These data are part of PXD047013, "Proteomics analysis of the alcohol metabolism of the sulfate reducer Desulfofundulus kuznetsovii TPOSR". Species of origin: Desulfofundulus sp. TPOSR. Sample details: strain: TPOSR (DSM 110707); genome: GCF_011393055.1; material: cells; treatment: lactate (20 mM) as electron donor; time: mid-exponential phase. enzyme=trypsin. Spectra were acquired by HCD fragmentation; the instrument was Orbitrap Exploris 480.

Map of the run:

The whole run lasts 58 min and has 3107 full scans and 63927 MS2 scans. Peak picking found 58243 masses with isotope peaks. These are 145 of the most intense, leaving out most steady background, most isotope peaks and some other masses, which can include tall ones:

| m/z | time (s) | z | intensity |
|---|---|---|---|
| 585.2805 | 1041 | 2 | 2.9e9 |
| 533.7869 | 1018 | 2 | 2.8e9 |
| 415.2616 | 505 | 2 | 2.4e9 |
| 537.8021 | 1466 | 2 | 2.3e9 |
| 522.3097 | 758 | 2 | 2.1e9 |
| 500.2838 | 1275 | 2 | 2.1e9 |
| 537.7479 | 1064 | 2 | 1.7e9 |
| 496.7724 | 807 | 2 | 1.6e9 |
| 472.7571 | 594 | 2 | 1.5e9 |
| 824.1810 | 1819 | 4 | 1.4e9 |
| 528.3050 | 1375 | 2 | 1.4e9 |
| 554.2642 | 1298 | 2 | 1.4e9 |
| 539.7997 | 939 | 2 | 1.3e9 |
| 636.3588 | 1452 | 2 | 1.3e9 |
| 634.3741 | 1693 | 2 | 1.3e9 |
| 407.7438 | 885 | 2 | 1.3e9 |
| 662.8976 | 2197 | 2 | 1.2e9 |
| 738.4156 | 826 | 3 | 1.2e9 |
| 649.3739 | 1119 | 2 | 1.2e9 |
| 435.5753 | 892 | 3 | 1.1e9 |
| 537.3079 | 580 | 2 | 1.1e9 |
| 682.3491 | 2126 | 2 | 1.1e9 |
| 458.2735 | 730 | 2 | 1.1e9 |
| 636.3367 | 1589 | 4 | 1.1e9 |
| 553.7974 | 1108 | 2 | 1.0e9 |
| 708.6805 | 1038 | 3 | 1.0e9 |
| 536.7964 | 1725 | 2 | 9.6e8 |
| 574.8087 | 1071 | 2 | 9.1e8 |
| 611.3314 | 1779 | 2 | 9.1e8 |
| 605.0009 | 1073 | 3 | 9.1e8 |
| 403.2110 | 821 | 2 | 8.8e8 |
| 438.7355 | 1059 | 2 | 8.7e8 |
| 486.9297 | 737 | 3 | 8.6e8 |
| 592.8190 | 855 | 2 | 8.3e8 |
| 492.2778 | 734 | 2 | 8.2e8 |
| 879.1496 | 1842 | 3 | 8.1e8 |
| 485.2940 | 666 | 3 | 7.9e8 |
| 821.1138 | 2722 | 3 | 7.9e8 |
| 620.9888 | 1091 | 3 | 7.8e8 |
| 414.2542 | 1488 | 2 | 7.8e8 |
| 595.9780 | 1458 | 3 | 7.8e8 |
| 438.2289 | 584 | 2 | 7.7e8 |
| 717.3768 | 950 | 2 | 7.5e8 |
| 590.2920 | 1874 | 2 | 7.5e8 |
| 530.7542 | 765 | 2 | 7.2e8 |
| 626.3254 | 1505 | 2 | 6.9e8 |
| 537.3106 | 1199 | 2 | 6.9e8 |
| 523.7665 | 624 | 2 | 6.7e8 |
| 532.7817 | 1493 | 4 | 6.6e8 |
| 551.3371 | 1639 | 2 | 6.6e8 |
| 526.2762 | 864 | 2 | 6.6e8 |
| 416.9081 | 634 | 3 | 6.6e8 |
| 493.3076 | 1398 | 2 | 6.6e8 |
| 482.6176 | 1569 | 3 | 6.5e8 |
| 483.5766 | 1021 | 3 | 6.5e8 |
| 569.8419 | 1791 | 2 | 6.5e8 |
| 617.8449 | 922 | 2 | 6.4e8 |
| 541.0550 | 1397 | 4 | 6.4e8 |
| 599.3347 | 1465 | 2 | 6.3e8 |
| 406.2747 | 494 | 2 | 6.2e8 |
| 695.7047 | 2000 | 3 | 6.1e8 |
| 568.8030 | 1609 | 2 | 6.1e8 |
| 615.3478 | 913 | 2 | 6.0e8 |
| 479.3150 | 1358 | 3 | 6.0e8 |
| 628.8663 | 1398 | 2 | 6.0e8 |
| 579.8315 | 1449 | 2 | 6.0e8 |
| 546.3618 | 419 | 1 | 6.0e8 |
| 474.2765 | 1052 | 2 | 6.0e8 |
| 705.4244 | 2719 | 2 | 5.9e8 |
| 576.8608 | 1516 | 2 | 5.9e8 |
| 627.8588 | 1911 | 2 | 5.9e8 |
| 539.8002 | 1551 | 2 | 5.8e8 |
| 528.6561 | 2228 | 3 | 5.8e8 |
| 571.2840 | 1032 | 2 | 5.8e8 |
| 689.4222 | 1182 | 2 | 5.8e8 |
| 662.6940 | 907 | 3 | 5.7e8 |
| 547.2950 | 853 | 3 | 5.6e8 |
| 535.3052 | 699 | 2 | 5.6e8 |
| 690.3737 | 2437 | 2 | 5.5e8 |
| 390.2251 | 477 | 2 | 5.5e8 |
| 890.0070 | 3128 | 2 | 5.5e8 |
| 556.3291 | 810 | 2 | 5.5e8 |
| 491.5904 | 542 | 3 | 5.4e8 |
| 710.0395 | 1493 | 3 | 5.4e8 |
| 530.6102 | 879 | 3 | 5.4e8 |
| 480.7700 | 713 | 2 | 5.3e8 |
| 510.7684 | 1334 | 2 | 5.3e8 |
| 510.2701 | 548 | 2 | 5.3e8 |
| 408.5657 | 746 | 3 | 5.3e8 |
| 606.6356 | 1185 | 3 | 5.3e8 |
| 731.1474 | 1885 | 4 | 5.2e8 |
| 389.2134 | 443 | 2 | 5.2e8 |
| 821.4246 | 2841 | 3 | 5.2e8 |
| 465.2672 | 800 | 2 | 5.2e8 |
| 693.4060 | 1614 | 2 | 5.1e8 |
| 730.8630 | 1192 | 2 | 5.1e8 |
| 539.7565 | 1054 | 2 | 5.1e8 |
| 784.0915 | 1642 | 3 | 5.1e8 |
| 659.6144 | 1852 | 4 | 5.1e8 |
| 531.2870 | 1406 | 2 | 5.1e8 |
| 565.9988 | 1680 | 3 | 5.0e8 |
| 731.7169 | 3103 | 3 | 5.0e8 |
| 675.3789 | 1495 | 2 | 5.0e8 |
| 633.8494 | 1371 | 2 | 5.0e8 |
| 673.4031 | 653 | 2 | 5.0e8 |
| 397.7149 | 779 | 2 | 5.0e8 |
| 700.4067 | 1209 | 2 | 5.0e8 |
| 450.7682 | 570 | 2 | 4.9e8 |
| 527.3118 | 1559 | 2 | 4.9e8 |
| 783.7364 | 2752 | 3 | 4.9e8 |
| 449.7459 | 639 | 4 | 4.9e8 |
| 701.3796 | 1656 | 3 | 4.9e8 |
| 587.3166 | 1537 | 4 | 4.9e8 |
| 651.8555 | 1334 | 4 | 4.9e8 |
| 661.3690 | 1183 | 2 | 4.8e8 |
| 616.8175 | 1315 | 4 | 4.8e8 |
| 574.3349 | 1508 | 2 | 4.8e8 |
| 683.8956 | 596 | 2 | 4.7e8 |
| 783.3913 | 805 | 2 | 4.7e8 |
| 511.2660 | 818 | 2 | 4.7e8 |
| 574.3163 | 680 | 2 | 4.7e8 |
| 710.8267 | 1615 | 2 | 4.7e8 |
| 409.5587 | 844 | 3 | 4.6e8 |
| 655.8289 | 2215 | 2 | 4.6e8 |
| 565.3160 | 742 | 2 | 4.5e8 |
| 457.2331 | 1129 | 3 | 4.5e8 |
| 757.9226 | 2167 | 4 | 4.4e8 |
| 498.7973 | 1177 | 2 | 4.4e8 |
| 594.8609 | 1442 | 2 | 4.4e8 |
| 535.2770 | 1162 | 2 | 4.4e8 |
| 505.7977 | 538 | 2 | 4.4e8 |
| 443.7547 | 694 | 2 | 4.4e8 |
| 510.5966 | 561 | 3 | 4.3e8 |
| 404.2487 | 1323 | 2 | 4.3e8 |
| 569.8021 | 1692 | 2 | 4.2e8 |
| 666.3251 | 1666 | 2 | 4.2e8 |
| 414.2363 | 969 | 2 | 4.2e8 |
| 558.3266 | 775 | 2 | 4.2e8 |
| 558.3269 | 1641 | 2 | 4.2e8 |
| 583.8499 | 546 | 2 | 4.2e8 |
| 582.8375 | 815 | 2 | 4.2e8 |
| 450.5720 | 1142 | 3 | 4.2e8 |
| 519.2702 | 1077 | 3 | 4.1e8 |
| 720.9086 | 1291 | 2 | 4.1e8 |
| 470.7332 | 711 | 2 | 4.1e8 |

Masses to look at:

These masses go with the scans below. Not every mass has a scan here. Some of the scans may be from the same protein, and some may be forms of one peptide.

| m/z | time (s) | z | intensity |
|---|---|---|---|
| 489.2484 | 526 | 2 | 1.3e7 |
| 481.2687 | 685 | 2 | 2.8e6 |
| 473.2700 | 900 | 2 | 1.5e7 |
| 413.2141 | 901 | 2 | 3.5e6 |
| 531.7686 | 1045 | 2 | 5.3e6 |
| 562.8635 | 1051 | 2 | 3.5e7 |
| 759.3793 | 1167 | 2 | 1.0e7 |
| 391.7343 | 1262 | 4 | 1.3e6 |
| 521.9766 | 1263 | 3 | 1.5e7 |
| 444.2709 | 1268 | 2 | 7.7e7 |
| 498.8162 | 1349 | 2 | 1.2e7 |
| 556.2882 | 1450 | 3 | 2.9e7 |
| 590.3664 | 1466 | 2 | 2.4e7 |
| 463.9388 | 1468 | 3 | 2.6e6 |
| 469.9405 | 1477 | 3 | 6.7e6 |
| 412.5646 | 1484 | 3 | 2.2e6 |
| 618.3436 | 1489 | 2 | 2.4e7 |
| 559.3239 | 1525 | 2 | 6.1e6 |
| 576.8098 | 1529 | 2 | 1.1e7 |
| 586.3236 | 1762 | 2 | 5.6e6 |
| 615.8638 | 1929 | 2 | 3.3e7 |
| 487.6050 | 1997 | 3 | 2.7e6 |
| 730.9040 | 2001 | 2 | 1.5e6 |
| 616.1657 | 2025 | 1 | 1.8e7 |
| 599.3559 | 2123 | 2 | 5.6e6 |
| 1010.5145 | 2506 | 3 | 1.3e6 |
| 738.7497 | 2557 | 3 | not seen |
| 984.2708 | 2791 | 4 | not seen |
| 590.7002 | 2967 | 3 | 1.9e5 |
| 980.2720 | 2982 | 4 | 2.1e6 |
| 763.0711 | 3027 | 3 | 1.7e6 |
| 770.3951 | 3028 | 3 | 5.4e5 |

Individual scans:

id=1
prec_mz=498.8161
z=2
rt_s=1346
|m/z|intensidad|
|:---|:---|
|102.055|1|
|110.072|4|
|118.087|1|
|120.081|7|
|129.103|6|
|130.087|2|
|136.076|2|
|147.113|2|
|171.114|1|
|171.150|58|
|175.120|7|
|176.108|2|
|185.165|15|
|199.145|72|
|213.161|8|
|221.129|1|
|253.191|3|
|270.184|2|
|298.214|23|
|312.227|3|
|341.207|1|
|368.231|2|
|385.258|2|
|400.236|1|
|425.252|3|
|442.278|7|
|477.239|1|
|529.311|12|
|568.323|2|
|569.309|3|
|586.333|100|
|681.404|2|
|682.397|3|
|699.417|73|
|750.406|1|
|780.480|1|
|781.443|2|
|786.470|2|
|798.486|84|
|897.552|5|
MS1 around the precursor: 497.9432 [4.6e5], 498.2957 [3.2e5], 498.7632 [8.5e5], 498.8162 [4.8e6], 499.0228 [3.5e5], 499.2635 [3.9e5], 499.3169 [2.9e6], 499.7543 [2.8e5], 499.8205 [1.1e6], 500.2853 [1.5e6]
Matches:
1. VVVLGSGPIR [near certain, 99%]
Source protein: Carbamoyl phosphate synthase large chain (carB, A0A1M6BTE4, Desulfofundulus thermosubterraneus)
Interpreted peaks:
- 171.114: internal LG
- 171.150: a2
- 175.120: y1
- 185.165: internal VL-CO
- 199.145: b2
- 213.161: internal VL
- 270.184: internal VLG
- 298.214: b3
- 312.227: internal VVL
- 341.207: y7-H2O²⁺
- 368.231: y3-NH3
- 385.258: y3
- 425.252: y4-NH3
- 442.278: y4
- 529.311: y5
- 568.323: y6-H2O
- 569.309: y6-NH3
- 586.333: y6
- 681.404: y7-H2O
- 682.397: y7-NH3
- 699.417: y7
- 780.480: y8-H2O
- 798.486: y8
- 897.552: y9

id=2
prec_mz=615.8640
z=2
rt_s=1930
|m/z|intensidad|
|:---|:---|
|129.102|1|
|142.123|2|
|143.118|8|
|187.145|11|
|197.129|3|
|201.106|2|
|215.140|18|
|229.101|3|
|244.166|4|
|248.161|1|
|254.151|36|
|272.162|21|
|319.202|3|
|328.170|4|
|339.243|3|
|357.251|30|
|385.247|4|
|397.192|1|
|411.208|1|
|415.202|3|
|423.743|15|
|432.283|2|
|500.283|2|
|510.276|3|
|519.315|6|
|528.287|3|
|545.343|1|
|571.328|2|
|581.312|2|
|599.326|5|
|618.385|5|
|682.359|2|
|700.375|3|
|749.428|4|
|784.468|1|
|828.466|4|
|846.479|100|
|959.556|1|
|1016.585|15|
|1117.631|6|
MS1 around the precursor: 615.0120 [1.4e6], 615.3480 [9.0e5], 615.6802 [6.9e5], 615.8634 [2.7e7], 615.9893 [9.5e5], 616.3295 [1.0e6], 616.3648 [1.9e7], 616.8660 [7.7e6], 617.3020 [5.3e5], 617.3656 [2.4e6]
Matches:
1. ITGIPMVSLATK [near certain, 99%]
Source protein: Carbamoyl phosphate synthase large chain (carB, A0A1M6BTE4, Desulfofundulus thermosubterraneus)
Interpreted peaks:
- 129.102: y1-H2O
- 187.145: a2
- 197.129: b2-H2O
- 201.106: internal PM-CO
- 215.140: b2
- 229.101: internal PM
- 244.166: a3
- 248.161: y2
- 254.151: b3-H2O
- 272.162: b3
- 319.202: y3
- 328.170: internal PMV
- 357.251: a4
- 385.247: b4
- 415.202: internal PMVS
- 423.743: y8²⁺
- 432.283: y4
- 500.283: y10-NH3²⁺
- 519.315: y5
- 528.287: internal PMVSL
- 599.326: internal PMVSLA
- 618.385: y6
- 749.428: y7
- 828.466: y8-H2O
- 846.479: y8
- 959.556: y9
- 1016.585: y10
- 1117.631: y11

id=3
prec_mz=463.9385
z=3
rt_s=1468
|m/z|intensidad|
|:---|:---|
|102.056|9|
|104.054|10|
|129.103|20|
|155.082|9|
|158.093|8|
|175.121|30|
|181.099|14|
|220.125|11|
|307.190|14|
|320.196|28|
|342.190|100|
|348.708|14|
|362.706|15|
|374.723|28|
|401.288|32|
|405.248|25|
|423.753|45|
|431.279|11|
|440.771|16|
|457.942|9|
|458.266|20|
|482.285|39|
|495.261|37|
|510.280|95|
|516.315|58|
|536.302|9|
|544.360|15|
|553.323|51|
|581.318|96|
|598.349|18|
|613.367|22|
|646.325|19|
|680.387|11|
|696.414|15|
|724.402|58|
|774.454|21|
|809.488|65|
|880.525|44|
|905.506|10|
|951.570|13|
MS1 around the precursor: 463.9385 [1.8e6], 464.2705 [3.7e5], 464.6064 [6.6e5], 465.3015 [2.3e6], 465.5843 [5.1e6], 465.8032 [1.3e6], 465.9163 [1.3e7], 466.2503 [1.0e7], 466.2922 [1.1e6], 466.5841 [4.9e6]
Matches:
1. RQGPAALT(-18.01)PDLLR [very likely, 90%]
Source protein: Carbamoyl phosphate synthase large chain (carB, A0A1M6BTE4, Desulfofundulus thermosubterraneus)
Interpreted peaks:
- 155.082: internal GP
- 158.093: y1-NH3
- 175.121: y1
- 181.099: internal T(-18.01)P
- 220.125: b4²⁺
- 307.190: y5²⁺
- 342.190: b3
- 348.708: y6²⁺
- 401.288: y3
- 405.248: y7²⁺
- 440.771: y8²⁺
- 457.942: p-H2O³⁺
- 458.266: p-NH3³⁺
- 482.285: a5
- 495.261: b10²⁺
- 510.280: b5
- 516.315: y4
- 553.323: y11²⁺
- 581.318: b6
- 613.367: y5
- 696.414: y6
- 809.488: y7
- 880.525: y8
- 951.570: y9

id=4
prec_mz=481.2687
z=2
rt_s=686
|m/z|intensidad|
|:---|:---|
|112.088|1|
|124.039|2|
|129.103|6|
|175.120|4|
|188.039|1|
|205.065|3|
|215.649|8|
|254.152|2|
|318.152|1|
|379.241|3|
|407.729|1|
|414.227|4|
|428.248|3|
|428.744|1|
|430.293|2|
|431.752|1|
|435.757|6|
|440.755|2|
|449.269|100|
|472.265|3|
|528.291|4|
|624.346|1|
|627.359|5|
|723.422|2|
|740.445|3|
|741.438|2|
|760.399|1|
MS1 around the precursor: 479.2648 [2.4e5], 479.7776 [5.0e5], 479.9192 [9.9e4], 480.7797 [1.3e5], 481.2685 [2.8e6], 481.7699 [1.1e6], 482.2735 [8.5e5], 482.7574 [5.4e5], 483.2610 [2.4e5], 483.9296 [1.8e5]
Matches:
1. GM(+15.99)LVDRVR [near certain, 98%]
Source protein: Carbamoyl phosphate synthase large chain (carB, A0A1M6BTE4, Desulfofundulus thermosubterraneus)
Interpreted peaks:
- 112.088: Imm-R-NH3
- 175.120: y1
- 205.065: b2
- 254.152: b3-CH4SO
- 318.152: b3
- 379.241: y6²⁺
- 430.293: y3
- 449.269: p-CH4SO²⁺
- 472.265: p-H2O²⁺
- 528.291: y4-NH3
- 627.359: y5-NH3
- 723.422: b7-CH4SO
- 740.445: y6-NH3

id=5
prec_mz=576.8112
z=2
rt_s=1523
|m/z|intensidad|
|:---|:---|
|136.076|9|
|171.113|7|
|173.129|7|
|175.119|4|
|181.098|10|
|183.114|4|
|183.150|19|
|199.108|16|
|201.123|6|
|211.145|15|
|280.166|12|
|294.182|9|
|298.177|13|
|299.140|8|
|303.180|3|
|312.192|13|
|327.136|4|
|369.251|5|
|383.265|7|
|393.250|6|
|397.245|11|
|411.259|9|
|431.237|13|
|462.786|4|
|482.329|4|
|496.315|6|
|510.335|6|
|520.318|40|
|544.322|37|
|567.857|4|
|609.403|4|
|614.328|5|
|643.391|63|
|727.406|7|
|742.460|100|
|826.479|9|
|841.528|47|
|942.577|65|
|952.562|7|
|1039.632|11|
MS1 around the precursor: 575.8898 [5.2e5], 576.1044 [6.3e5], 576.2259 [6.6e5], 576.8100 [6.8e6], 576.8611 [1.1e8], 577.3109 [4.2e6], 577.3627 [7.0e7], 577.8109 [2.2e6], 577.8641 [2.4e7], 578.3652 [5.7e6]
Matches:
1. YYVIEVNPR [very likely, 90%]
Source protein: Carbamoyl phosphate synthase large chain (carB, A0A1M6BTE4, Desulfofundulus thermosubterraneus)
Interpreted peaks:
- 136.076: Imm-Y
- 175.119: y1
- 299.140: a2
- 327.136: b2
- 614.328: y5
- 727.406: y6
- 826.479: y7
Looks chimeric with: LPTVVVIQQR/2 at m/z 576.86, with b2 211.145, y2 303.180, b3 312.192, b4 411.259, y3 431.237, y4 544.322, y5 643.391, y6 742.460, y7 841.528, y8 942.577, y9 1039.632

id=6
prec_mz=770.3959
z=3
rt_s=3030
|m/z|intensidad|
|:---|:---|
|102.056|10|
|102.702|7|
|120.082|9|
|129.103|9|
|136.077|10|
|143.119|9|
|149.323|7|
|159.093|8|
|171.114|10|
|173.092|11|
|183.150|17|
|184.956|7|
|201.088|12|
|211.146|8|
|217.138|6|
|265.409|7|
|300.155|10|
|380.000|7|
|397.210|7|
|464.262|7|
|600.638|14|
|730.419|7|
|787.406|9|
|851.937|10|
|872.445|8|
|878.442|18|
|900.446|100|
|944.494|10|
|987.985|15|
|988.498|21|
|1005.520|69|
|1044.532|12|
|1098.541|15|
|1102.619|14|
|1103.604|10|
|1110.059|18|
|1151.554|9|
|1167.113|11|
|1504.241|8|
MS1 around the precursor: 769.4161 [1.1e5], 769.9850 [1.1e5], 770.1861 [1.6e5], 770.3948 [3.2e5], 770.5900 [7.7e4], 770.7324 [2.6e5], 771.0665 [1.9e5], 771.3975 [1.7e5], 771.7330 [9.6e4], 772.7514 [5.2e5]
Matches:
1. IGEPIPESTIVSSVDEAVAFAR with a sodium ion in place of a proton (+21.982 Da); the site is not settled [toss-up, 40%]
Source protein: Carbamoyl phosphate synthase large chain (carB, A0A1M6BTE4, Desulfofundulus thermosubterraneus), if the peptide is right
Interpreted peaks:
- 102.056: Imm-E
- 120.082: Imm-F
- 143.119: a2
- 171.114: b2
- 173.092: internal EA-CO
- 183.150: internal PI-CO
- 201.088: internal EA
- 211.146: internal PI
- 300.155: b3
- 397.210: b4
- 464.262: y4
- 878.442: y8
- 900.446: y17²⁺
- 1005.520: y19²⁺
- 1098.541: y21²⁺
- 1151.554: y11

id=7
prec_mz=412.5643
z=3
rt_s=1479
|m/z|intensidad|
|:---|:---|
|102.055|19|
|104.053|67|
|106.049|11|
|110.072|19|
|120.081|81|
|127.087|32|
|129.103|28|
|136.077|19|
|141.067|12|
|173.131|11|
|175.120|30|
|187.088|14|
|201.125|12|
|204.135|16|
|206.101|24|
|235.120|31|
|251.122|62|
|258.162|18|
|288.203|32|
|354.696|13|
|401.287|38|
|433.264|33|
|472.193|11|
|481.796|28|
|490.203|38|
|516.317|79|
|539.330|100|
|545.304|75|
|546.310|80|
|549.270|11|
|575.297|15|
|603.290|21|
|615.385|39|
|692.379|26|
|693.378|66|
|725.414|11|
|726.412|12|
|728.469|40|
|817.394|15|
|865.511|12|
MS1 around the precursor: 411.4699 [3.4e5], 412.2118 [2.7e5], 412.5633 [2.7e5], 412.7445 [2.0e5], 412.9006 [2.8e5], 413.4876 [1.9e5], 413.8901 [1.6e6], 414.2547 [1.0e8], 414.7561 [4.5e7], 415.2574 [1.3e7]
Matches:
1. EGSPHIVDLIR [near certain, 99%]
Source protein: Carbamoyl phosphate synthase large chain (carB, A0A1M6BTE4, Desulfofundulus thermosubterraneus)
Interpreted peaks:
- 102.055: a1
- 110.072: Imm-H
- 175.120: y1
- 288.203: y2
- 401.287: y3
- 433.264: y7²⁺
- 481.796: y8²⁺
- 490.203: b5-H2O
- 516.317: y4
- 545.304: y10-NH3²⁺
- 603.290: b6-H2O
- 615.385: y5
- 728.469: y6
- 817.394: b8-H2O

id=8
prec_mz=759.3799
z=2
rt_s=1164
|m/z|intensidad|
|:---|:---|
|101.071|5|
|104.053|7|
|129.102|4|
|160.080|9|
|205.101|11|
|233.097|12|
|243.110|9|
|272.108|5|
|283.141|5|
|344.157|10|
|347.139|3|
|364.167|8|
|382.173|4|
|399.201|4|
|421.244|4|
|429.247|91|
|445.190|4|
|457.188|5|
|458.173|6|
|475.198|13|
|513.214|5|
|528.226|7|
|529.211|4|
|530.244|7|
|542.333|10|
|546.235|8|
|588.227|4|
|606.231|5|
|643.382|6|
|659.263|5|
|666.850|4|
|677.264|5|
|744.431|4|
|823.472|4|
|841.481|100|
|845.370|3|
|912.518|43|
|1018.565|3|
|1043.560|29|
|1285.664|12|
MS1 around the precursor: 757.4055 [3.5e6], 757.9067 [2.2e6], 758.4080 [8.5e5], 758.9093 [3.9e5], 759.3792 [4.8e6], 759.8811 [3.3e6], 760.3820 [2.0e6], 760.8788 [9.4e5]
Matches:
1. DYFHHLYLPGQK [long shot, 30%]
Source protein: FAD-dependent oxidoreductase (GFC01_11350, A0A6N7ITF8, Desulfofundulus thermobenzoicus), if the peptide is right
Interpreted peaks:
- 101.071: Imm-Q
- 129.102: y1-H2O
- 283.141: internal PGQ
- 429.247: y4
- 542.333: y5

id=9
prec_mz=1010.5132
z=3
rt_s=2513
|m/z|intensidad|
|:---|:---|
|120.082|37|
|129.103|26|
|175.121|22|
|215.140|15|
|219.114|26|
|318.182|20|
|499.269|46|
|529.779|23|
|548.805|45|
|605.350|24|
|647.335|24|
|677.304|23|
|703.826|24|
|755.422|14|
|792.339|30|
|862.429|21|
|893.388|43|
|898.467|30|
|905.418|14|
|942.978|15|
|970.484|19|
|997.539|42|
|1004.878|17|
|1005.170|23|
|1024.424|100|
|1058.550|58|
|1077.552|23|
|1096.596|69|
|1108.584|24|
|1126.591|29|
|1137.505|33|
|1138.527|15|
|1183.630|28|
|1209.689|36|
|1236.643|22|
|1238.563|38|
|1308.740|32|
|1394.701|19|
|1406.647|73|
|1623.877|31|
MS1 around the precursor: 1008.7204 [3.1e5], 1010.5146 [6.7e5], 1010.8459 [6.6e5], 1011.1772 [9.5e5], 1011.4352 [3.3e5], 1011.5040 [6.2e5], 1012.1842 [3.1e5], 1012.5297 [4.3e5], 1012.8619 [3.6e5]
Matches:
1. ALREEGLEVVLVNSNPATIMTDANMADR [near certain, 99%]
Source protein: Carbamoyl phosphate synthase large chain (carB, A0A1M6BTE4, Desulfofundulus thermosubterraneus)
Interpreted peaks:
- 175.121: y1
- 215.140: internal TI
- 499.269: b9²⁺
- 548.805: b10²⁺
- 605.350: b11²⁺
- 677.304: y6
- 703.826: y13²⁺
- 755.422: b14²⁺
- 792.339: y7
- 893.388: y8
- 898.467: b8
- 997.539: b9
- 1024.424: y9
- 1096.596: b10
- 1137.505: y10
- 1209.689: b11
- 1238.563: y11
- 1308.740: b12
- 1406.647: y13
- 1623.877: b15

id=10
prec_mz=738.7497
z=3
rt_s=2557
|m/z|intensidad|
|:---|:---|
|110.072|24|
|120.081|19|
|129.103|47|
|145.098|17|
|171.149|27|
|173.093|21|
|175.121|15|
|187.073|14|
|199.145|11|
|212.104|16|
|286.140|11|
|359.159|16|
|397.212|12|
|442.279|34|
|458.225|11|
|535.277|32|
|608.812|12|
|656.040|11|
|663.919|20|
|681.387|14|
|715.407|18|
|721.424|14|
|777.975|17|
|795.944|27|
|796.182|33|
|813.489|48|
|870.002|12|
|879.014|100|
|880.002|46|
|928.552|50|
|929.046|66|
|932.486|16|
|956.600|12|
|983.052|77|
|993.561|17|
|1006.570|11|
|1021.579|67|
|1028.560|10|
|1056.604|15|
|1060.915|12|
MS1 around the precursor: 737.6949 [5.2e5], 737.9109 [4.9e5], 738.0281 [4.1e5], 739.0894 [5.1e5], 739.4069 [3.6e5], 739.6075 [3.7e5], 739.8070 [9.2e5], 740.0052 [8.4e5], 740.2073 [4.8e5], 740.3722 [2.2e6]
Matches:
1. ATGEVMAIDRTLEGALLKAVR [very likely, 90%]
Source protein: Carbamoyl phosphate synthase large chain (carB, A0A1M6BTE4, Desulfofundulus thermosubterraneus)
Interpreted peaks:
- 145.098: a2
- 173.093: b2
- 175.121: y1
- 187.073: internal GE
- 212.104: b3-H2O
- 286.140: internal GEV
- 359.159: b4
- 458.225: b5
- 663.919: y12²⁺
- 681.387: y19³⁺
- 721.424: y13²⁺
- 777.975: y14²⁺
- 813.489: y15²⁺
- 870.002: y16-H2O²⁺
- 879.014: y16²⁺
- 928.552: y17²⁺
- 929.046: y17²⁺+i
- 956.600: y9
- 1021.579: y19²⁺

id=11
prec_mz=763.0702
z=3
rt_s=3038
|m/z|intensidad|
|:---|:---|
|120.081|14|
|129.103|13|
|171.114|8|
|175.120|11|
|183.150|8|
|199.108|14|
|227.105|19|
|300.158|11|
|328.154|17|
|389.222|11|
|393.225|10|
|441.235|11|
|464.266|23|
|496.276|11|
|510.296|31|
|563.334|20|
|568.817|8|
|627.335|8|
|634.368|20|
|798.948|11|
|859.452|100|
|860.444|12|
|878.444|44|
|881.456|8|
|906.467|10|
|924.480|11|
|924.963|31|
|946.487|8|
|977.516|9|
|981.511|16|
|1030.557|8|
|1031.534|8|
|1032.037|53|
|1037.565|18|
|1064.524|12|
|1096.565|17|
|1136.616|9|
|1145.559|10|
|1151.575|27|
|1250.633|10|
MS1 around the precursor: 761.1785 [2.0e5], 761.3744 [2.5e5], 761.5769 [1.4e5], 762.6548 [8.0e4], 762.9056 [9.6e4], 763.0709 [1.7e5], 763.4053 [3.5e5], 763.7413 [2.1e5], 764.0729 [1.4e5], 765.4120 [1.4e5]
Matches:
1. IGEPIPESTIVSSVDEAVAFAR [near certain, 99%]
Source protein: Carbamoyl phosphate synthase large chain (carB, A0A1M6BTE4, Desulfofundulus thermosubterraneus)
Interpreted peaks:
- 120.081: Imm-F
- 171.114: b2
- 175.120: y1
- 199.108: internal EP-CO
- 227.105: internal EP
- 300.158: b3
- 389.222: internal AVAF
- 393.225: y3
- 464.266: y4
- 510.296: b5
- 563.334: y5
- 627.335: internal PESTIV
- 634.368: y6
- 860.444: y8-H2O
- 878.444: y8
- 906.467: b9-H2O
- 924.480: b9
- 977.516: y9
- 1037.565: b10
- 1064.524: y10
- 1136.616: b11
- 1151.575: y11
- 1250.633: y12

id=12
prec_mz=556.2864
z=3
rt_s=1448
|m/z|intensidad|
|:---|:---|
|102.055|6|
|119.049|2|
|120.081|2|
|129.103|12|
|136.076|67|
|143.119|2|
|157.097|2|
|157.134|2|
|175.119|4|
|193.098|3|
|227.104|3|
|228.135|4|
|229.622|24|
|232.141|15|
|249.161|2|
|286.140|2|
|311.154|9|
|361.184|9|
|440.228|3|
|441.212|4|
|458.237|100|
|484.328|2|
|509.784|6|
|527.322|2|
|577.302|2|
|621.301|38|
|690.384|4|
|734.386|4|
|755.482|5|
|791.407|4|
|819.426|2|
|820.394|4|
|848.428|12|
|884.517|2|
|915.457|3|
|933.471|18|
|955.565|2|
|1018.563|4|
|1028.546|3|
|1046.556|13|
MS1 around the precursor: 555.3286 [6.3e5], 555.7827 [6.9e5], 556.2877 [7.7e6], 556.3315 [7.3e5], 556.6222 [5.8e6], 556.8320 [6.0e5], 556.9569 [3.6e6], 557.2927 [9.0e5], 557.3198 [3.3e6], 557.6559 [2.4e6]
Matches: none found

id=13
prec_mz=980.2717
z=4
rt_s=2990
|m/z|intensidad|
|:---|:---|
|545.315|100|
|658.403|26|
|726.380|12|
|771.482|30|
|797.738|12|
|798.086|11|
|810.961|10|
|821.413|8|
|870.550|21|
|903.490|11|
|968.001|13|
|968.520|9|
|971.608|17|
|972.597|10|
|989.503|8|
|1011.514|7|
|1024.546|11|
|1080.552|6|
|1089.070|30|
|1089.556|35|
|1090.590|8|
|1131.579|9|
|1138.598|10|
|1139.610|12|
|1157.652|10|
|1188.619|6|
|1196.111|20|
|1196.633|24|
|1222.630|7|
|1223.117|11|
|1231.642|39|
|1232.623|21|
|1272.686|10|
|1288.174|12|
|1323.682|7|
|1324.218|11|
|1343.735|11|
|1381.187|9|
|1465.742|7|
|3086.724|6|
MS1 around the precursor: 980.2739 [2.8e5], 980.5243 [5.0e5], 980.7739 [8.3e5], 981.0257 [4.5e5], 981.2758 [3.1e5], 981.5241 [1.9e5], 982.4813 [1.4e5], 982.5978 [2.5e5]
Matches:
1. VTPEHPVLVDKYLQGEELEVDAIADGETVLIPGIMK [very likely, 90%]
Source protein: Carbamoyl phosphate synthase large chain (carB, A0A1M6BTE4, Desulfofundulus thermosubterraneus)
Interpreted peaks:
- 545.315: y5
- 658.403: y6
- 726.380: b19³⁺
- 771.482: y7
- 797.738: b21³⁺
- 821.413: b22³⁺
- 870.550: y8
- 903.490: b16²⁺
- 968.001: b17²⁺
- 971.608: y9
- 1024.546: b18²⁺
- 1080.552: b19-NH3²⁺
- 1089.070: b19²⁺
- 1138.598: b20²⁺
- 1157.652: y11
- 1196.111: b21²⁺
- 1222.630: b22-H2O²⁺
- 1223.117: b22-NH3²⁺
- 1231.642: b22²⁺
- 1272.686: y12
- 1288.174: b23²⁺
- 1323.682: b24²⁺
- 1343.735: y13
- 1381.187: b25²⁺
- 1465.742: b27-NH3²⁺

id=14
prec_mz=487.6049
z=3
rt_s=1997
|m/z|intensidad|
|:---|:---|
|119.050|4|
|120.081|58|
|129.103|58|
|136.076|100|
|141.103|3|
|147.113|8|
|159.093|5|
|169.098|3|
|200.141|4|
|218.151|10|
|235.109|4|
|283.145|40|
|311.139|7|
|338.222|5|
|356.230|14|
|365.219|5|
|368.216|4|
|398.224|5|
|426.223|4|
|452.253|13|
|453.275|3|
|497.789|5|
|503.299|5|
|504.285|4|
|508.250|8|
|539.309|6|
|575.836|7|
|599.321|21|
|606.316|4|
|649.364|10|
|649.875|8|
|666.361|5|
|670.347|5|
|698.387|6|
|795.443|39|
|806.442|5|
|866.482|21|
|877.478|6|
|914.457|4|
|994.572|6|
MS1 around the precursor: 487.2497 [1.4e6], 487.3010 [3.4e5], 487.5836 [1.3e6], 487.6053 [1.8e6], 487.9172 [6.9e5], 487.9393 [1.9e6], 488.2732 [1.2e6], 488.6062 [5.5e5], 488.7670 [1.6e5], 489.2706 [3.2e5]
Matches:
1. YFGVKAPVFSFAK [near certain, 99%]
Source protein: Carbamoyl phosphate synthase large chain (carB, A0A1M6BTE4, Desulfofundulus thermosubterraneus)
Interpreted peaks:
- 120.081: Imm-F
- 129.103: y1-H2O
- 136.076: Imm-Y
- 141.103: internal AP-CO
- 147.113: y1
- 169.098: internal AP
- 200.141: y2-H2O
- 218.151: y2
- 235.109: internal FS
- 283.145: a2
- 311.139: b2
- 356.230: internal GVKA
- 365.219: y3
- 398.224: y7²⁺
- 452.253: y4
- 497.789: y9²⁺
- 575.836: y11²⁺
- 599.321: y5
- 649.364: y12²⁺
- 666.361: b6
- 698.387: y6
- 795.443: y7
- 866.482: y8
- 994.572: y9

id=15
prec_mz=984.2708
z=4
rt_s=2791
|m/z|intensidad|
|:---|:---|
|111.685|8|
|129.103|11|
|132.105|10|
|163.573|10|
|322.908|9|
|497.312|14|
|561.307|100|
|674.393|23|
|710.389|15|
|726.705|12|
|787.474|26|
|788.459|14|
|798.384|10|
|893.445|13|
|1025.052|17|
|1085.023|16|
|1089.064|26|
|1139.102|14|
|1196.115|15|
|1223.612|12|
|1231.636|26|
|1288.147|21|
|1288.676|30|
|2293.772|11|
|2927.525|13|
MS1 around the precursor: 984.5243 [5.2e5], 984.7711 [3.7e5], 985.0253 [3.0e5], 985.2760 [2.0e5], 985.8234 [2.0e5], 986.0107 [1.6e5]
Relative to scan 13, this peptide measures about 16.00 Da heavier. The peaks in common include scan 13's b19²⁺, b21²⁺, b22²⁺ and b23²⁺. Moved by the same mass: that scan's y5 to 561.307, y6 to 674.393, y7 to 787.474, y12 to 1288.676.
Matches:
1. VTPEHPVLVDKYLQGEELEVDAIADGETVLIPGIM(+15.99)K [toss-up, 60%]
Source protein: Carbamoyl phosphate synthase large chain (carB, A0A1M6BTE4, Desulfofundulus thermosubterraneus), if the peptide is right
Interpreted peaks:
- 129.103: y1-H2O
- 497.312: y5-CH4SO
- 561.307: y5
- 674.393: y6
- 787.474: y7
- 1089.064: b19²⁺
- 1196.115: b21²⁺
- 1231.636: b22²⁺
- 1288.147: b23²⁺
- 1288.676: y12

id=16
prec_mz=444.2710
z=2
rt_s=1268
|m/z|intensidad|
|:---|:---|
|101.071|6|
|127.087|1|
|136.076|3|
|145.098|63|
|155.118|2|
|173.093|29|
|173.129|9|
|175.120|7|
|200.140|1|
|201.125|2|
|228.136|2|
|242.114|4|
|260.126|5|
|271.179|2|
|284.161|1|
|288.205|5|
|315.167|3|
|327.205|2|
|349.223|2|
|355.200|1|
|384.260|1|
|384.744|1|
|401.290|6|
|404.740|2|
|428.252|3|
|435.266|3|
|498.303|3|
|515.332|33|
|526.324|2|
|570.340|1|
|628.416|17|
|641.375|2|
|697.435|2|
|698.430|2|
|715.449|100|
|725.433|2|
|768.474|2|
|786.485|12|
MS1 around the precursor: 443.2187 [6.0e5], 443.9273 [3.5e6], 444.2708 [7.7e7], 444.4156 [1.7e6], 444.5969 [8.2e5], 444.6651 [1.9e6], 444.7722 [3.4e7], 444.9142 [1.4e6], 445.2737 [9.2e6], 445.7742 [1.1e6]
Matches:
1. TASLNIIR [near certain, 99%]
Source protein: Carbamoyl phosphate synthase large chain (carB, A0A1M6BTE4, Desulfofundulus thermosubterraneus)
Interpreted peaks:
- 145.098: a2
- 173.093: b2
- 173.129: internal SL-CO
- 175.120: y1
- 200.140: internal LN-CO
- 201.125: internal SL
- 228.136: internal LN
- 242.114: b3-H2O
- 260.126: b3
- 271.179: y2-NH3
- 288.205: y2
- 315.167: internal SLN
- 349.223: y6-H2O²⁺
- 355.200: b4-H2O
- 384.260: y3-NH3
- 384.744: y7-H2O²⁺
- 401.290: y3
- 428.252: internal SLNI
- 435.266: p-H2O²⁺
- 498.303: y4-NH3
- 515.332: y4
- 628.416: y5
- 697.435: y6-H2O
- 715.449: y6
- 768.474: y7-H2O
- 786.485: y7

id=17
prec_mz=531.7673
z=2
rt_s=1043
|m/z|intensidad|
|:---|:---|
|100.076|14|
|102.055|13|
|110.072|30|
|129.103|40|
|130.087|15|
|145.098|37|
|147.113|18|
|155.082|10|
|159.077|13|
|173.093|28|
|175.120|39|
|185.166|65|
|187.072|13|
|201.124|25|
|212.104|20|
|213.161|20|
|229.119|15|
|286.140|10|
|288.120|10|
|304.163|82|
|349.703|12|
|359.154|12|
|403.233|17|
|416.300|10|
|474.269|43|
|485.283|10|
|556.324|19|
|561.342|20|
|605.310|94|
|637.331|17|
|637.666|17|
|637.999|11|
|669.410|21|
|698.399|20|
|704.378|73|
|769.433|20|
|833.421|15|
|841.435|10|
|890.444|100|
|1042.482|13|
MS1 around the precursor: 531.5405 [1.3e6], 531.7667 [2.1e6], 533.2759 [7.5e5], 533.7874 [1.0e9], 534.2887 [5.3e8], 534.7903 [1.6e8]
Against scan 10, the neutral mass is about 1151.71 Da lighter. The peaks in common include that scan's b2, b4 and y1.
Matches:
1. ATGEVMAIDR [near certain, 99%]
Source protein: Carbamoyl phosphate synthase large chain (carB, A0A1M6BTE4, Desulfofundulus thermosubterraneus)
Interpreted peaks:
- 102.055: Imm-E
- 145.098: a2
- 155.082: b2-H2O
- 159.077: internal TG
- 173.093: b2
- 175.120: y1
- 187.072: internal GE
- 201.124: internal EV-CO
- 212.104: b3-H2O
- 229.119: internal EV
- 286.140: internal GEV
- 288.120: internal TGE
- 359.154: b4
- 403.233: y3
- 474.269: y4
- 605.310: y5
- 704.378: y6
- 833.421: y7
- 890.444: y8

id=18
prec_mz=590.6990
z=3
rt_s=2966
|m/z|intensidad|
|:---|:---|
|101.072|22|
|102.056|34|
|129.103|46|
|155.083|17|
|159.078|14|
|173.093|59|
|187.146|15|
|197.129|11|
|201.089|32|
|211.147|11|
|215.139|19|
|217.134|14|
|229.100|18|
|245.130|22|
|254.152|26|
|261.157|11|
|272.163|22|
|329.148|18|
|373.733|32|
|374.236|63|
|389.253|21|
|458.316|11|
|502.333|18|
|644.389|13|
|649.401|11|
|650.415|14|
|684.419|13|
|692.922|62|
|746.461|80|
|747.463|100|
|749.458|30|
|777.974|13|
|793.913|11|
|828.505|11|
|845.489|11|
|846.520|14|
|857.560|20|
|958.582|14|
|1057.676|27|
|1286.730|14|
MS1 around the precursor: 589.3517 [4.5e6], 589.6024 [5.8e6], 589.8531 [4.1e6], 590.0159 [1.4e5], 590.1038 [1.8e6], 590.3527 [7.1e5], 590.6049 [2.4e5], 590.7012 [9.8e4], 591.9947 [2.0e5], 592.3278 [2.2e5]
Matches:
1. ITGIPMVSLATKVILGR via the M+1 peak [near certain, 99%]
Source protein: Carbamoyl phosphate synthase large chain (carB, A0A1M6BTE4, Desulfofundulus thermosubterraneus)
Interpreted peaks:
- 187.146: a2
- 197.129: b2-H2O
- 215.139: b2
- 254.152: b3-H2O
- 272.163: b3
- 458.316: y4
- 644.389: y12²⁺
- 684.419: y13-NH3²⁺
- 692.922: y13²⁺
- 749.458: y14²⁺
- 777.974: y15²⁺
- 828.505: y16²⁺
- 857.560: y8
- 1057.676: y10

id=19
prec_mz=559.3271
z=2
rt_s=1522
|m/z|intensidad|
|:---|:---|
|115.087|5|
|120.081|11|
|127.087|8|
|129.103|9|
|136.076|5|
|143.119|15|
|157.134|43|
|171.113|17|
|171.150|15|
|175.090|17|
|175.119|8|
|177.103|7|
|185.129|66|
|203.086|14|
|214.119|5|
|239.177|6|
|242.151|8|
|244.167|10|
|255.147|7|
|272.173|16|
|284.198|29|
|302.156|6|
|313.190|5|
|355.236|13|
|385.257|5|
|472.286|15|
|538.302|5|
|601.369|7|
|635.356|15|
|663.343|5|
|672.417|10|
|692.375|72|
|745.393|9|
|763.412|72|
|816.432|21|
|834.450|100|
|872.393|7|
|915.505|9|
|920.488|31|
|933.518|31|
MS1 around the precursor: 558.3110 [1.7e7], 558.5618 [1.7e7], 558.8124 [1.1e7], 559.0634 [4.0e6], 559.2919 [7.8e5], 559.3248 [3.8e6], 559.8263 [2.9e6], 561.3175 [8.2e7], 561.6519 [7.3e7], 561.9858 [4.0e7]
Matches:
1. ALVAAGYSIPR [near certain, 99%]
Source protein: Carbamoyl phosphate synthase large chain (carB, A0A1M6BTE4, Desulfofundulus thermosubterraneus)
Interpreted peaks:
- 136.076: Imm-Y
- 143.119: internal VA-CO
- 157.134: a2
- 171.113: internal VA
- 175.119: y1
- 185.129: b2
- 242.151: internal VAA
- 255.147: y2-NH3
- 272.173: y2
- 284.198: b3
- 355.236: b4
- 385.257: y3
- 472.286: y4
- 635.356: y5
- 692.375: y6
- 763.412: y7
- 816.432: y8-H2O
- 834.450: y8
- 915.505: y9-H2O
- 933.518: y9

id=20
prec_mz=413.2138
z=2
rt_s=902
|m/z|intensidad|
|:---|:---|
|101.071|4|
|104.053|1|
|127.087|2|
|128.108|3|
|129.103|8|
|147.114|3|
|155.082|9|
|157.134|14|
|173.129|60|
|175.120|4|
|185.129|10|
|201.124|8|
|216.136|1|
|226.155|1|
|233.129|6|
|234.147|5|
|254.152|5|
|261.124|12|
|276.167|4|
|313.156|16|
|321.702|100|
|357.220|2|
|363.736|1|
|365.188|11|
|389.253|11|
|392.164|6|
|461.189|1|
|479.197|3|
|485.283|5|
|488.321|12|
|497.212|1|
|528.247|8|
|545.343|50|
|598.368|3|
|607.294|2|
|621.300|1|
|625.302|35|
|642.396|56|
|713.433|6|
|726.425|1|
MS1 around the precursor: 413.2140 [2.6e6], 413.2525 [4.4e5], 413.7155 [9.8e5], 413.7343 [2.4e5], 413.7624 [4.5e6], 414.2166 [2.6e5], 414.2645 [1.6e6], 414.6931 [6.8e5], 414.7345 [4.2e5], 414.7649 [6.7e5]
Matches:
1. TVPYMSK [near certain, 98%]
Source protein: Carbamoyl phosphate synthase large chain (carB, A0A1M6BTE4, Desulfofundulus thermosubterraneus)
Interpreted peaks:
- 104.053: Imm-M
- 129.103: y1-H2O
- 147.114: y1
- 173.129: a2
- 201.124: b2
- 216.136: y2-H2O
- 234.147: y2
- 313.156: y5²⁺
- 365.188: y3
- 392.164: internal PYM
- 479.197: internal PYMS
- 528.247: y4
- 607.294: y5-H2O
- 625.302: y5
Looks chimeric with: IAPGVITR/2 at m/z 413.76, with y1 175.120, b2 185.129, y2 276.167, y3 389.253, y4 488.321, y5 545.343, y6 642.396, y7 713.433

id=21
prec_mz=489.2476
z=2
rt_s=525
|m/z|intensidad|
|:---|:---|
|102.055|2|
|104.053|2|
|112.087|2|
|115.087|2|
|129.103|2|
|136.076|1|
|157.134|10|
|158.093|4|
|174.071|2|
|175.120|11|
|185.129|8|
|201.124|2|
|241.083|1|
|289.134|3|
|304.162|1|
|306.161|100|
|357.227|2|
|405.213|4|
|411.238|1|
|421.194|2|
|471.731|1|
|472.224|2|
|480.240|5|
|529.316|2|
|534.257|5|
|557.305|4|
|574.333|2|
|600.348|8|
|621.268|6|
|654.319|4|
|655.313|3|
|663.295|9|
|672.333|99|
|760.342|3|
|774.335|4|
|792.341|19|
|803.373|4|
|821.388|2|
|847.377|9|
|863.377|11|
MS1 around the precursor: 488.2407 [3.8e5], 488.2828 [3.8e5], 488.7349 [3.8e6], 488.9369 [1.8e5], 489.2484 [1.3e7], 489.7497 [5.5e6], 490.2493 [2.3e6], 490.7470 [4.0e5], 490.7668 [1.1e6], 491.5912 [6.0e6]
Matches:
1. LSRAEDMR [near certain, 99%]
Source protein: Carbamoyl phosphate synthase large chain (carB, A0A1M6BTE4, Desulfofundulus thermosubterraneus)
Interpreted peaks:
- 102.055: Imm-E
- 104.053: Imm-M
- 112.087: Imm-R-NH3
- 158.093: y1-NH3
- 175.120: y1
- 201.124: b2
- 289.134: y2-NH3
- 306.161: y2
- 357.227: b3
- 411.238: b4-NH3
- 480.240: p-H2O²⁺
- 557.305: b5
- 621.268: y5
- 654.319: b6-H2O
- 655.313: b6-NH3
- 672.333: b6
- 760.342: y6-NH3
- 803.373: b7
- 847.377: y7-NH3
Looks chimeric with: LAEEETER/2 at m/z 488.73, with b2 185.129, y2 304.162, y3 405.213, y4 534.257, y5 663.295, y6 792.341, y7 863.377

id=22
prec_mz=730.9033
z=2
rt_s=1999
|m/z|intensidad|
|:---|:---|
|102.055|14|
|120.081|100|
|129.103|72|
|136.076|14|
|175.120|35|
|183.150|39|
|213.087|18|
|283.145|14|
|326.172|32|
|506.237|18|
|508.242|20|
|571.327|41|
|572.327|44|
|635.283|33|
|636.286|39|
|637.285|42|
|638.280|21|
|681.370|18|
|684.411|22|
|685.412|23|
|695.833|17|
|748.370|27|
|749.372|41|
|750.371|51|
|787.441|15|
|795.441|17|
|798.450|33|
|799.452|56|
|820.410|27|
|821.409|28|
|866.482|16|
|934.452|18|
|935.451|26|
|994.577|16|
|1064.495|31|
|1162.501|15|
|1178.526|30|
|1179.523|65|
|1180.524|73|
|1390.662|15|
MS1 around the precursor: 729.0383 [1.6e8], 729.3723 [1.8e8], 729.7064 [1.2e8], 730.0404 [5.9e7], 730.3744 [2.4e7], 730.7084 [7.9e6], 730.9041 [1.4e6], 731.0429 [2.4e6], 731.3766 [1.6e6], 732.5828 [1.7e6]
The same neutral mass as scan 14, in a different charge state and at about the same time. Recurring here: scan 14's y7, y8 and y9.
Matches:
1. YFGVKAPVFSFAK [very likely, 90%]
Source protein: Carbamoyl phosphate synthase large chain (carB, A0A1M6BTE4, Desulfofundulus thermosubterraneus)
Interpreted peaks:
- 120.081: Imm-F
- 129.103: y1-H2O
- 136.076: Imm-Y
- 283.145: a2
- 681.370: y6-NH3
- 795.441: y7
- 866.482: y8
- 994.577: y9

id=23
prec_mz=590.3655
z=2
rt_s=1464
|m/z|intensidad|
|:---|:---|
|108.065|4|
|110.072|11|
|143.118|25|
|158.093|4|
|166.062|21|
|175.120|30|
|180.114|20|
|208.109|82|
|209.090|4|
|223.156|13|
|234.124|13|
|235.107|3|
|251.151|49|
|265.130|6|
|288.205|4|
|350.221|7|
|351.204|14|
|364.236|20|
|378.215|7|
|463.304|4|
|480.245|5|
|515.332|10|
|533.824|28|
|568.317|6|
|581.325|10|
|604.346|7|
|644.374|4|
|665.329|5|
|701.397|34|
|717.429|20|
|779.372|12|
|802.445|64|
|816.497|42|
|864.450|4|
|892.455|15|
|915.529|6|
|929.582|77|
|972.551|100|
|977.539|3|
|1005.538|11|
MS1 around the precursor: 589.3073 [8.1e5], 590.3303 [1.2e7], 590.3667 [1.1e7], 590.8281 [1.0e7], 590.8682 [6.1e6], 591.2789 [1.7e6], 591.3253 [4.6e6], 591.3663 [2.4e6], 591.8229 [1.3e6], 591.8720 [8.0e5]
Matches:
1. IHLVINTLTR [near certain, 99%]
Source protein: Carbamoyl phosphate synthase large chain (carB, A0A1M6BTE4, Desulfofundulus thermosubterraneus)
Interpreted peaks:
- 110.072: Imm-H
- 158.093: y1-NH3
- 175.120: y1
- 223.156: a2
- 251.151: b2
- 350.221: internal HLV
- 364.236: b3
- 463.304: b4
- 533.824: y9²⁺
- 604.346: y5
- 717.429: y6
- 816.497: y7
- 929.582: y8

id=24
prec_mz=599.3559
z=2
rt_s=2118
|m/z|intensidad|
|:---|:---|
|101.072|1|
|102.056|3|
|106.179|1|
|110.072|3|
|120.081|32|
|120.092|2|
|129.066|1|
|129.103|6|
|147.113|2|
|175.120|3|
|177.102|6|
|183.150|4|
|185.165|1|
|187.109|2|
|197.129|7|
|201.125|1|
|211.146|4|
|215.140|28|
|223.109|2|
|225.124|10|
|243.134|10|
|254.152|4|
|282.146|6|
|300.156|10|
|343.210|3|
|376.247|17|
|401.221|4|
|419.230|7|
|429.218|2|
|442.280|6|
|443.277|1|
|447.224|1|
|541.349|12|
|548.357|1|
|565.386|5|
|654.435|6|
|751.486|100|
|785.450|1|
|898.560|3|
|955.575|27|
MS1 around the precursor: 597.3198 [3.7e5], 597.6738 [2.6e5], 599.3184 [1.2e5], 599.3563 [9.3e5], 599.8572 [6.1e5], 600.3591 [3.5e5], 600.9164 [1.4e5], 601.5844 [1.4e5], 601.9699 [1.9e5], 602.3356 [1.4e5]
Matches:
1. EIGFPLVVRPA [near certain, 99%]
Source protein: Carbamoyl phosphate synthase large chain (carB, A0A1M6BTE4, Desulfofundulus thermosubterraneus)
Interpreted peaks:
- 102.056: a1
- 120.081: Imm-F
- 183.150: internal PL-CO
- 187.109: y2
- 211.146: internal PL
- 215.140: a2
- 225.124: b2-H2O
- 243.134: b2
- 282.146: b3-H2O
- 300.156: b3
- 343.210: y3
- 376.247: y7²⁺
- 419.230: a4
- 429.218: b4-H2O
- 442.280: y4
- 447.224: b4
- 541.349: y5
- 565.386: internal PLVVR
- 654.435: y6
- 751.486: y7
- 898.560: y8
- 955.575: y9

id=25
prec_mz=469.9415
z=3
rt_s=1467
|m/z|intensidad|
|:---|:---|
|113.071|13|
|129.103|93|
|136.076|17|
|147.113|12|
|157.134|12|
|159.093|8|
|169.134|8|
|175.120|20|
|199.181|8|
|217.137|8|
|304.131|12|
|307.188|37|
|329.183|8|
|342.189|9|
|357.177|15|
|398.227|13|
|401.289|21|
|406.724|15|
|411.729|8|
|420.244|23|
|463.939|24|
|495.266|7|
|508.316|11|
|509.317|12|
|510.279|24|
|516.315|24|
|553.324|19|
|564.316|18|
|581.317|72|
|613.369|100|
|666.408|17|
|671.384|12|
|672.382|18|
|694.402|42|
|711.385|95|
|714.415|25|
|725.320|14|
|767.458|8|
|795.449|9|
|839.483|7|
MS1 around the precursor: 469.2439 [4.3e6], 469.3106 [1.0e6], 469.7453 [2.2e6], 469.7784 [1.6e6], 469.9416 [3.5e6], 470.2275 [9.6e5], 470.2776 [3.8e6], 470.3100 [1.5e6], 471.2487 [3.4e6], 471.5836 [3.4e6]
Relative to scan 3, the neutral mass is about 18.01 Da heavier. The peaks in common include scan 3's b3, b5, b6, y1, y3, y4, y5 and y5²⁺. Moved by the same mass: that scan's y6 to 714.415.
Matches:
1. RQGPAALTPDLLR [near certain, 99%]
Source protein: Carbamoyl phosphate synthase large chain (carB, A0A1M6BTE4, Desulfofundulus thermosubterraneus)
Interpreted peaks:
- 175.120: y1
- 307.188: y5²⁺
- 342.189: b3
- 398.227: b8²⁺
- 401.289: y3
- 463.939: p-H2O³⁺
- 495.266: b10-H2O²⁺
- 510.279: b5
- 516.315: y4
- 553.324: y11-H2O²⁺
- 581.317: b6
- 613.369: y5
- 666.408: a7
- 694.402: b7
- 714.415: y6
- 767.458: a8
- 795.449: b8

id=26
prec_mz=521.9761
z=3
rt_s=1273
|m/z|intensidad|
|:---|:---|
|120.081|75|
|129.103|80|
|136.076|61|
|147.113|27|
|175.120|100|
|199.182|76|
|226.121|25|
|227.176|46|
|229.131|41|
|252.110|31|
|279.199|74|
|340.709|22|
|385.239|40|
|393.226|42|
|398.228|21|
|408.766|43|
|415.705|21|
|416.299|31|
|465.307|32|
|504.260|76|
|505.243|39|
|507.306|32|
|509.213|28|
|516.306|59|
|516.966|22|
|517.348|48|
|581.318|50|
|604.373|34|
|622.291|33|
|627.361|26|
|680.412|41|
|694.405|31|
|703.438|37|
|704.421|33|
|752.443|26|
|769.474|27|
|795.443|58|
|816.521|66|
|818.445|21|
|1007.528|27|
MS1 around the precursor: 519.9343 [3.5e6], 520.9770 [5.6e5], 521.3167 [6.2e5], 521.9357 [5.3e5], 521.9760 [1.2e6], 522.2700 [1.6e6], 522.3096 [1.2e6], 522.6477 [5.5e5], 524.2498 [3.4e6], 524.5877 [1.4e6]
Against scan 25, this peptide measures about 156.10 Da heavier. Recurring here: that scan's b6, b7, b8, b8²⁺ and y1. Shifted by that mass, divided by the ion's charge: that scan's y5 to 769.474 (y6 here), y5²⁺ to 385.239 (y6²⁺ here).
Matches:
1. RQGPAALTPDLLRR [very likely, 90%]
Source protein: Carbamoyl phosphate synthase large chain (carB, A0A1M6BTE4, Desulfofundulus thermosubterraneus)
Interpreted peaks:
- 175.120: y1
- 226.121: internal GPA
- 279.199: y4²⁺
- 385.239: y6²⁺
- 398.228: b8²⁺
- 504.260: b10²⁺
- 516.306: p-NH3³⁺
- 581.318: b6
- 694.405: b7
- 752.443: y6-NH3
- 769.474: y6
- 795.443: b8
- 1007.528: b10

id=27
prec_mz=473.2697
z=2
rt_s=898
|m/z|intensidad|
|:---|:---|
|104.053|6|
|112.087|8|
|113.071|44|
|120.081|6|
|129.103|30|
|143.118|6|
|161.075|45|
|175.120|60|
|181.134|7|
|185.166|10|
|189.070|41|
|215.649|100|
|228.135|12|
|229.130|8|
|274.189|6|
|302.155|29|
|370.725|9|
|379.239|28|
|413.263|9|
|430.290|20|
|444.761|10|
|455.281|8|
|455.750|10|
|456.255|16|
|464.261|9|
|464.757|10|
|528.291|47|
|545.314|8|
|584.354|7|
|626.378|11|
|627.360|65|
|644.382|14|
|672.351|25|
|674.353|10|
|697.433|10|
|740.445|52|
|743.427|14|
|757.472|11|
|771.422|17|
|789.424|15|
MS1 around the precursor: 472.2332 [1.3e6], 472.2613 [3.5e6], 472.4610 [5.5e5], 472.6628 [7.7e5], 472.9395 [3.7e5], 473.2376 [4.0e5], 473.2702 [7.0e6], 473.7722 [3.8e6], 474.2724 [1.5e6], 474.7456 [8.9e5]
Compared with scan 4, the neutral mass is about 16.00 Da lighter. Shared peaks include scan 4's y1, y3 and y6²⁺. Shifted by that mass: that scan's b2 to 189.070, b3 to 302.155.
Matches:
1. GMLVDRVR [near certain, 99%]
Source protein: Carbamoyl phosphate synthase large chain (carB, A0A1M6BTE4, Desulfofundulus thermosubterraneus)
Interpreted peaks:
- 104.053: Imm-M
- 112.087: Imm-R-NH3
- 161.075: a2
- 175.120: y1
- 189.070: b2
- 274.189: y2
- 302.155: b3
- 370.725: y6-NH3²⁺
- 379.239: y6²⁺
- 413.263: y3-NH3
- 430.290: y3
- 444.761: y7²⁺
- 464.261: p-H2O²⁺
- 464.757: p-NH3²⁺
- 528.291: y4-NH3
- 545.314: y4
- 626.378: y5-H2O
- 627.360: y5-NH3
- 644.382: y5
- 672.351: b6
- 740.445: y6-NH3
- 743.427: a7
- 757.472: y6
- 771.422: b7

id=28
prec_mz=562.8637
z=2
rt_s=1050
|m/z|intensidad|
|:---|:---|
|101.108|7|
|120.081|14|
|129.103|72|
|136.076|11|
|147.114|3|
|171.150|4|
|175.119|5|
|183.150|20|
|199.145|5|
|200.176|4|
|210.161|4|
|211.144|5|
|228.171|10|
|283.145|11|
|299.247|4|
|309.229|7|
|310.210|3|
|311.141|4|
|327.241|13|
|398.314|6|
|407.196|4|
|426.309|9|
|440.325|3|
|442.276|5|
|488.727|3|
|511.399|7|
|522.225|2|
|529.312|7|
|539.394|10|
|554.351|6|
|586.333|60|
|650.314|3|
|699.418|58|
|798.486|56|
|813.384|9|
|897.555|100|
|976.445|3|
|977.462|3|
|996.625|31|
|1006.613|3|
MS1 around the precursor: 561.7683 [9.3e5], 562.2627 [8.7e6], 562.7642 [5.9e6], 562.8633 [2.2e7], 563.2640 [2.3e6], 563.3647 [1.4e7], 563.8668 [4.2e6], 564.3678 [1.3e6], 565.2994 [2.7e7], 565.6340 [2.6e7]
Compared with scan 1, this peptide measures about 128.10 Da heavier. Shared peaks include scan 1's y1, y4, y5, y6, y7, y8 and y9. Shifted by that mass: that scan's b2 to 327.241 (b3 here), b3 to 426.309 (b4 here).
Matches:
1. KVVVLGSGPIR [near certain, 99%]
Source protein: Carbamoyl phosphate synthase large chain (carB, A0A1M6BTE4, Desulfofundulus thermosubterraneus)
Interpreted peaks:
- 101.108: a1
- 171.150: internal VV-CO
- 175.119: y1
- 199.145: internal VV
- 200.176: a2
- 210.161: b2-H2O
- 211.144: b2-NH3
- 228.171: b2
- 299.247: a3
- 309.229: b3-H2O
- 310.210: b3-NH3
- 327.241: b3
- 398.314: a4
- 426.309: b4
- 442.276: y4
- 511.399: a5
- 529.312: y5
- 539.394: b5
- 554.351: p-NH3²⁺
- 586.333: y6
- 699.418: y7
- 798.486: y8
- 897.555: y9
- 996.625: y10

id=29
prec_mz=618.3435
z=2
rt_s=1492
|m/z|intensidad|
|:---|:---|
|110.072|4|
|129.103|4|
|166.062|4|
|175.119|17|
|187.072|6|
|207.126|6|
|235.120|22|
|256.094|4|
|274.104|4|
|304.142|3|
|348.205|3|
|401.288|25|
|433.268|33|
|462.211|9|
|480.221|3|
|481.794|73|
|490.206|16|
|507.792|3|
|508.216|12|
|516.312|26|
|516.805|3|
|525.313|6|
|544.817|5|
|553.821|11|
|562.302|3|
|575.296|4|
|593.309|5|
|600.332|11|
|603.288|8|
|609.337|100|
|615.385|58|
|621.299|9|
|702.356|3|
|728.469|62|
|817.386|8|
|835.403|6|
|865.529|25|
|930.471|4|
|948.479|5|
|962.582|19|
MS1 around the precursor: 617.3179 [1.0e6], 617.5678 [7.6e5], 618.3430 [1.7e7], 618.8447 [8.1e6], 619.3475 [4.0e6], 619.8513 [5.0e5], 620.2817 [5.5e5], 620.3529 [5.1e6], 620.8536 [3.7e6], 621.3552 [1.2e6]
The same neutral mass as scan 7, in a different charge state and at about the same time. Shared peaks include that scan's y1, y3, y4, y5, y6, y7²⁺ and y8²⁺.
Matches:
1. EGSPHIVDLIR [near certain, 99%]
Source protein: Carbamoyl phosphate synthase large chain (carB, A0A1M6BTE4, Desulfofundulus thermosubterraneus)
Interpreted peaks:
- 110.072: Imm-H
- 175.119: y1
- 187.072: b2
- 207.126: internal PH-CO
- 235.120: internal PH
- 256.094: b3-H2O
- 274.104: b3
- 348.205: internal PHI
- 401.288: y3
- 433.268: y7²⁺
- 480.221: a5
- 481.794: y8²⁺
- 490.206: b5-H2O
- 508.216: b5
- 516.312: y4
- 525.313: y9²⁺
- 544.817: y10-H2O²⁺
- 553.821: y10²⁺
- 562.302: internal PHIVD
- 593.309: a6
- 603.288: b6-H2O
- 609.337: p-H2O²⁺
- 615.385: y5
- 621.299: b6
- 702.356: b7-H2O
- 728.469: y6
- 817.386: b8-H2O
- 835.403: b8
- 865.529: y7
- 930.471: b9-H2O
- 948.479: b9
- 962.582: y8

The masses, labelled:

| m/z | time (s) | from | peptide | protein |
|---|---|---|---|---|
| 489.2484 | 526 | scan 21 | LSRAEDMR | carB |
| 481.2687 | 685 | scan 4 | GM(+15.99)LVDRVR | carB |
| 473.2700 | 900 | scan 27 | GMLVDRVR | carB |
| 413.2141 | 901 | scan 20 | TVPYMSK | carB |
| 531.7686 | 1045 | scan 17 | ATGEVMAIDR | carB |
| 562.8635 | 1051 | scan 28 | KVVVLGSGPIR | carB |
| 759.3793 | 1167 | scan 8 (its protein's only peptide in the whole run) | DYFHHLYLPGQK (only a guess) | FAD-dependent oxidoreductase (A0A6N7ITF8), if the peptide is right (rests on one peptide) |
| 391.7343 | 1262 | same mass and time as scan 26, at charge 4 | RQGPAALTPDLLRR | carB |
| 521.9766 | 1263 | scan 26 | RQGPAALTPDLLRR | carB |
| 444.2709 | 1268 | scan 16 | TASLNIIR | carB |
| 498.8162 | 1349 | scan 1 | VVVLGSGPIR | carB |
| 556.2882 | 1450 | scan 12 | unknown | - |
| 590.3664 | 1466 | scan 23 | IHLVINTLTR | carB |
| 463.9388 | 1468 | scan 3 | RQGPAALT(-18.01)PDLLR | carB |
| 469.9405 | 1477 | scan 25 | RQGPAALTPDLLR | carB |
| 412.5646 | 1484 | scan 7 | EGSPHIVDLIR | carB |
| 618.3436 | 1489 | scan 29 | EGSPHIVDLIR | carB |
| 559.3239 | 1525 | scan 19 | ALVAAGYSIPR | carB |
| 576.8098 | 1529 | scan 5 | YYVIEVNPR | carB |
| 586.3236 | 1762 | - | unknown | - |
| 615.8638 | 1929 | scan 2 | ITGIPMVSLATK | carB |
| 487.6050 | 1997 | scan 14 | YFGVKAPVFSFAK | carB |
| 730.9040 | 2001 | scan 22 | YFGVKAPVFSFAK | carB |
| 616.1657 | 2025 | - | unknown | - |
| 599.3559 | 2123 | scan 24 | EIGFPLVVRPA | carB |
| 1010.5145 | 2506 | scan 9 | ALREEGLEVVLVNSNPATIMTDANMADR | carB |
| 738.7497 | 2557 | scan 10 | ATGEVMAIDRTLEGALLKAVR | carB |
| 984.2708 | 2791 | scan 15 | VTPEHPVLVDKYLQGEELEVDAIADGETVLIPGIM(+15.99)K (uncertain) | carB, if the peptide is right |
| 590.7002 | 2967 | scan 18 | ITGIPMVSLATKVILGR via the M+1 peak | carB |
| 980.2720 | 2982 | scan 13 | VTPEHPVLVDKYLQGEELEVDAIADGETVLIPGIMK | carB |
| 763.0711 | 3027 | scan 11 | IGEPIPESTIVSSVDEAVAFAR | carB |
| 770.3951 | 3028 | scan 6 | IGEPIPESTIVSSVDEAVAFAR + a sodium ion in place of a proton (+21.982 Da) (site open) (only a guess) | carB, if the peptide is right |

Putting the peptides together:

- Scans 1, 2, 3, 4, 5, 7, 9, 10, 11, 13, 14, 16, 17, 18, 19, 20, 21, 22, 23, 24, 25, 26, 27, 28 and 29: 21 peptides of Carbamoyl phosphate synthase large chain (carB, A0A1M6BTE4, Desulfofundulus thermosubterraneus). These scans cover residues 34-61, 137-169, 264-271, 292-300, 376-396, 422-429, 440-447, 472-485, 554-564, 737-772, 841-864, 881-893, 925-935, 990-1000 and 1004-1013 of its 1071 residues. Scans 6 and 15 may belong here too.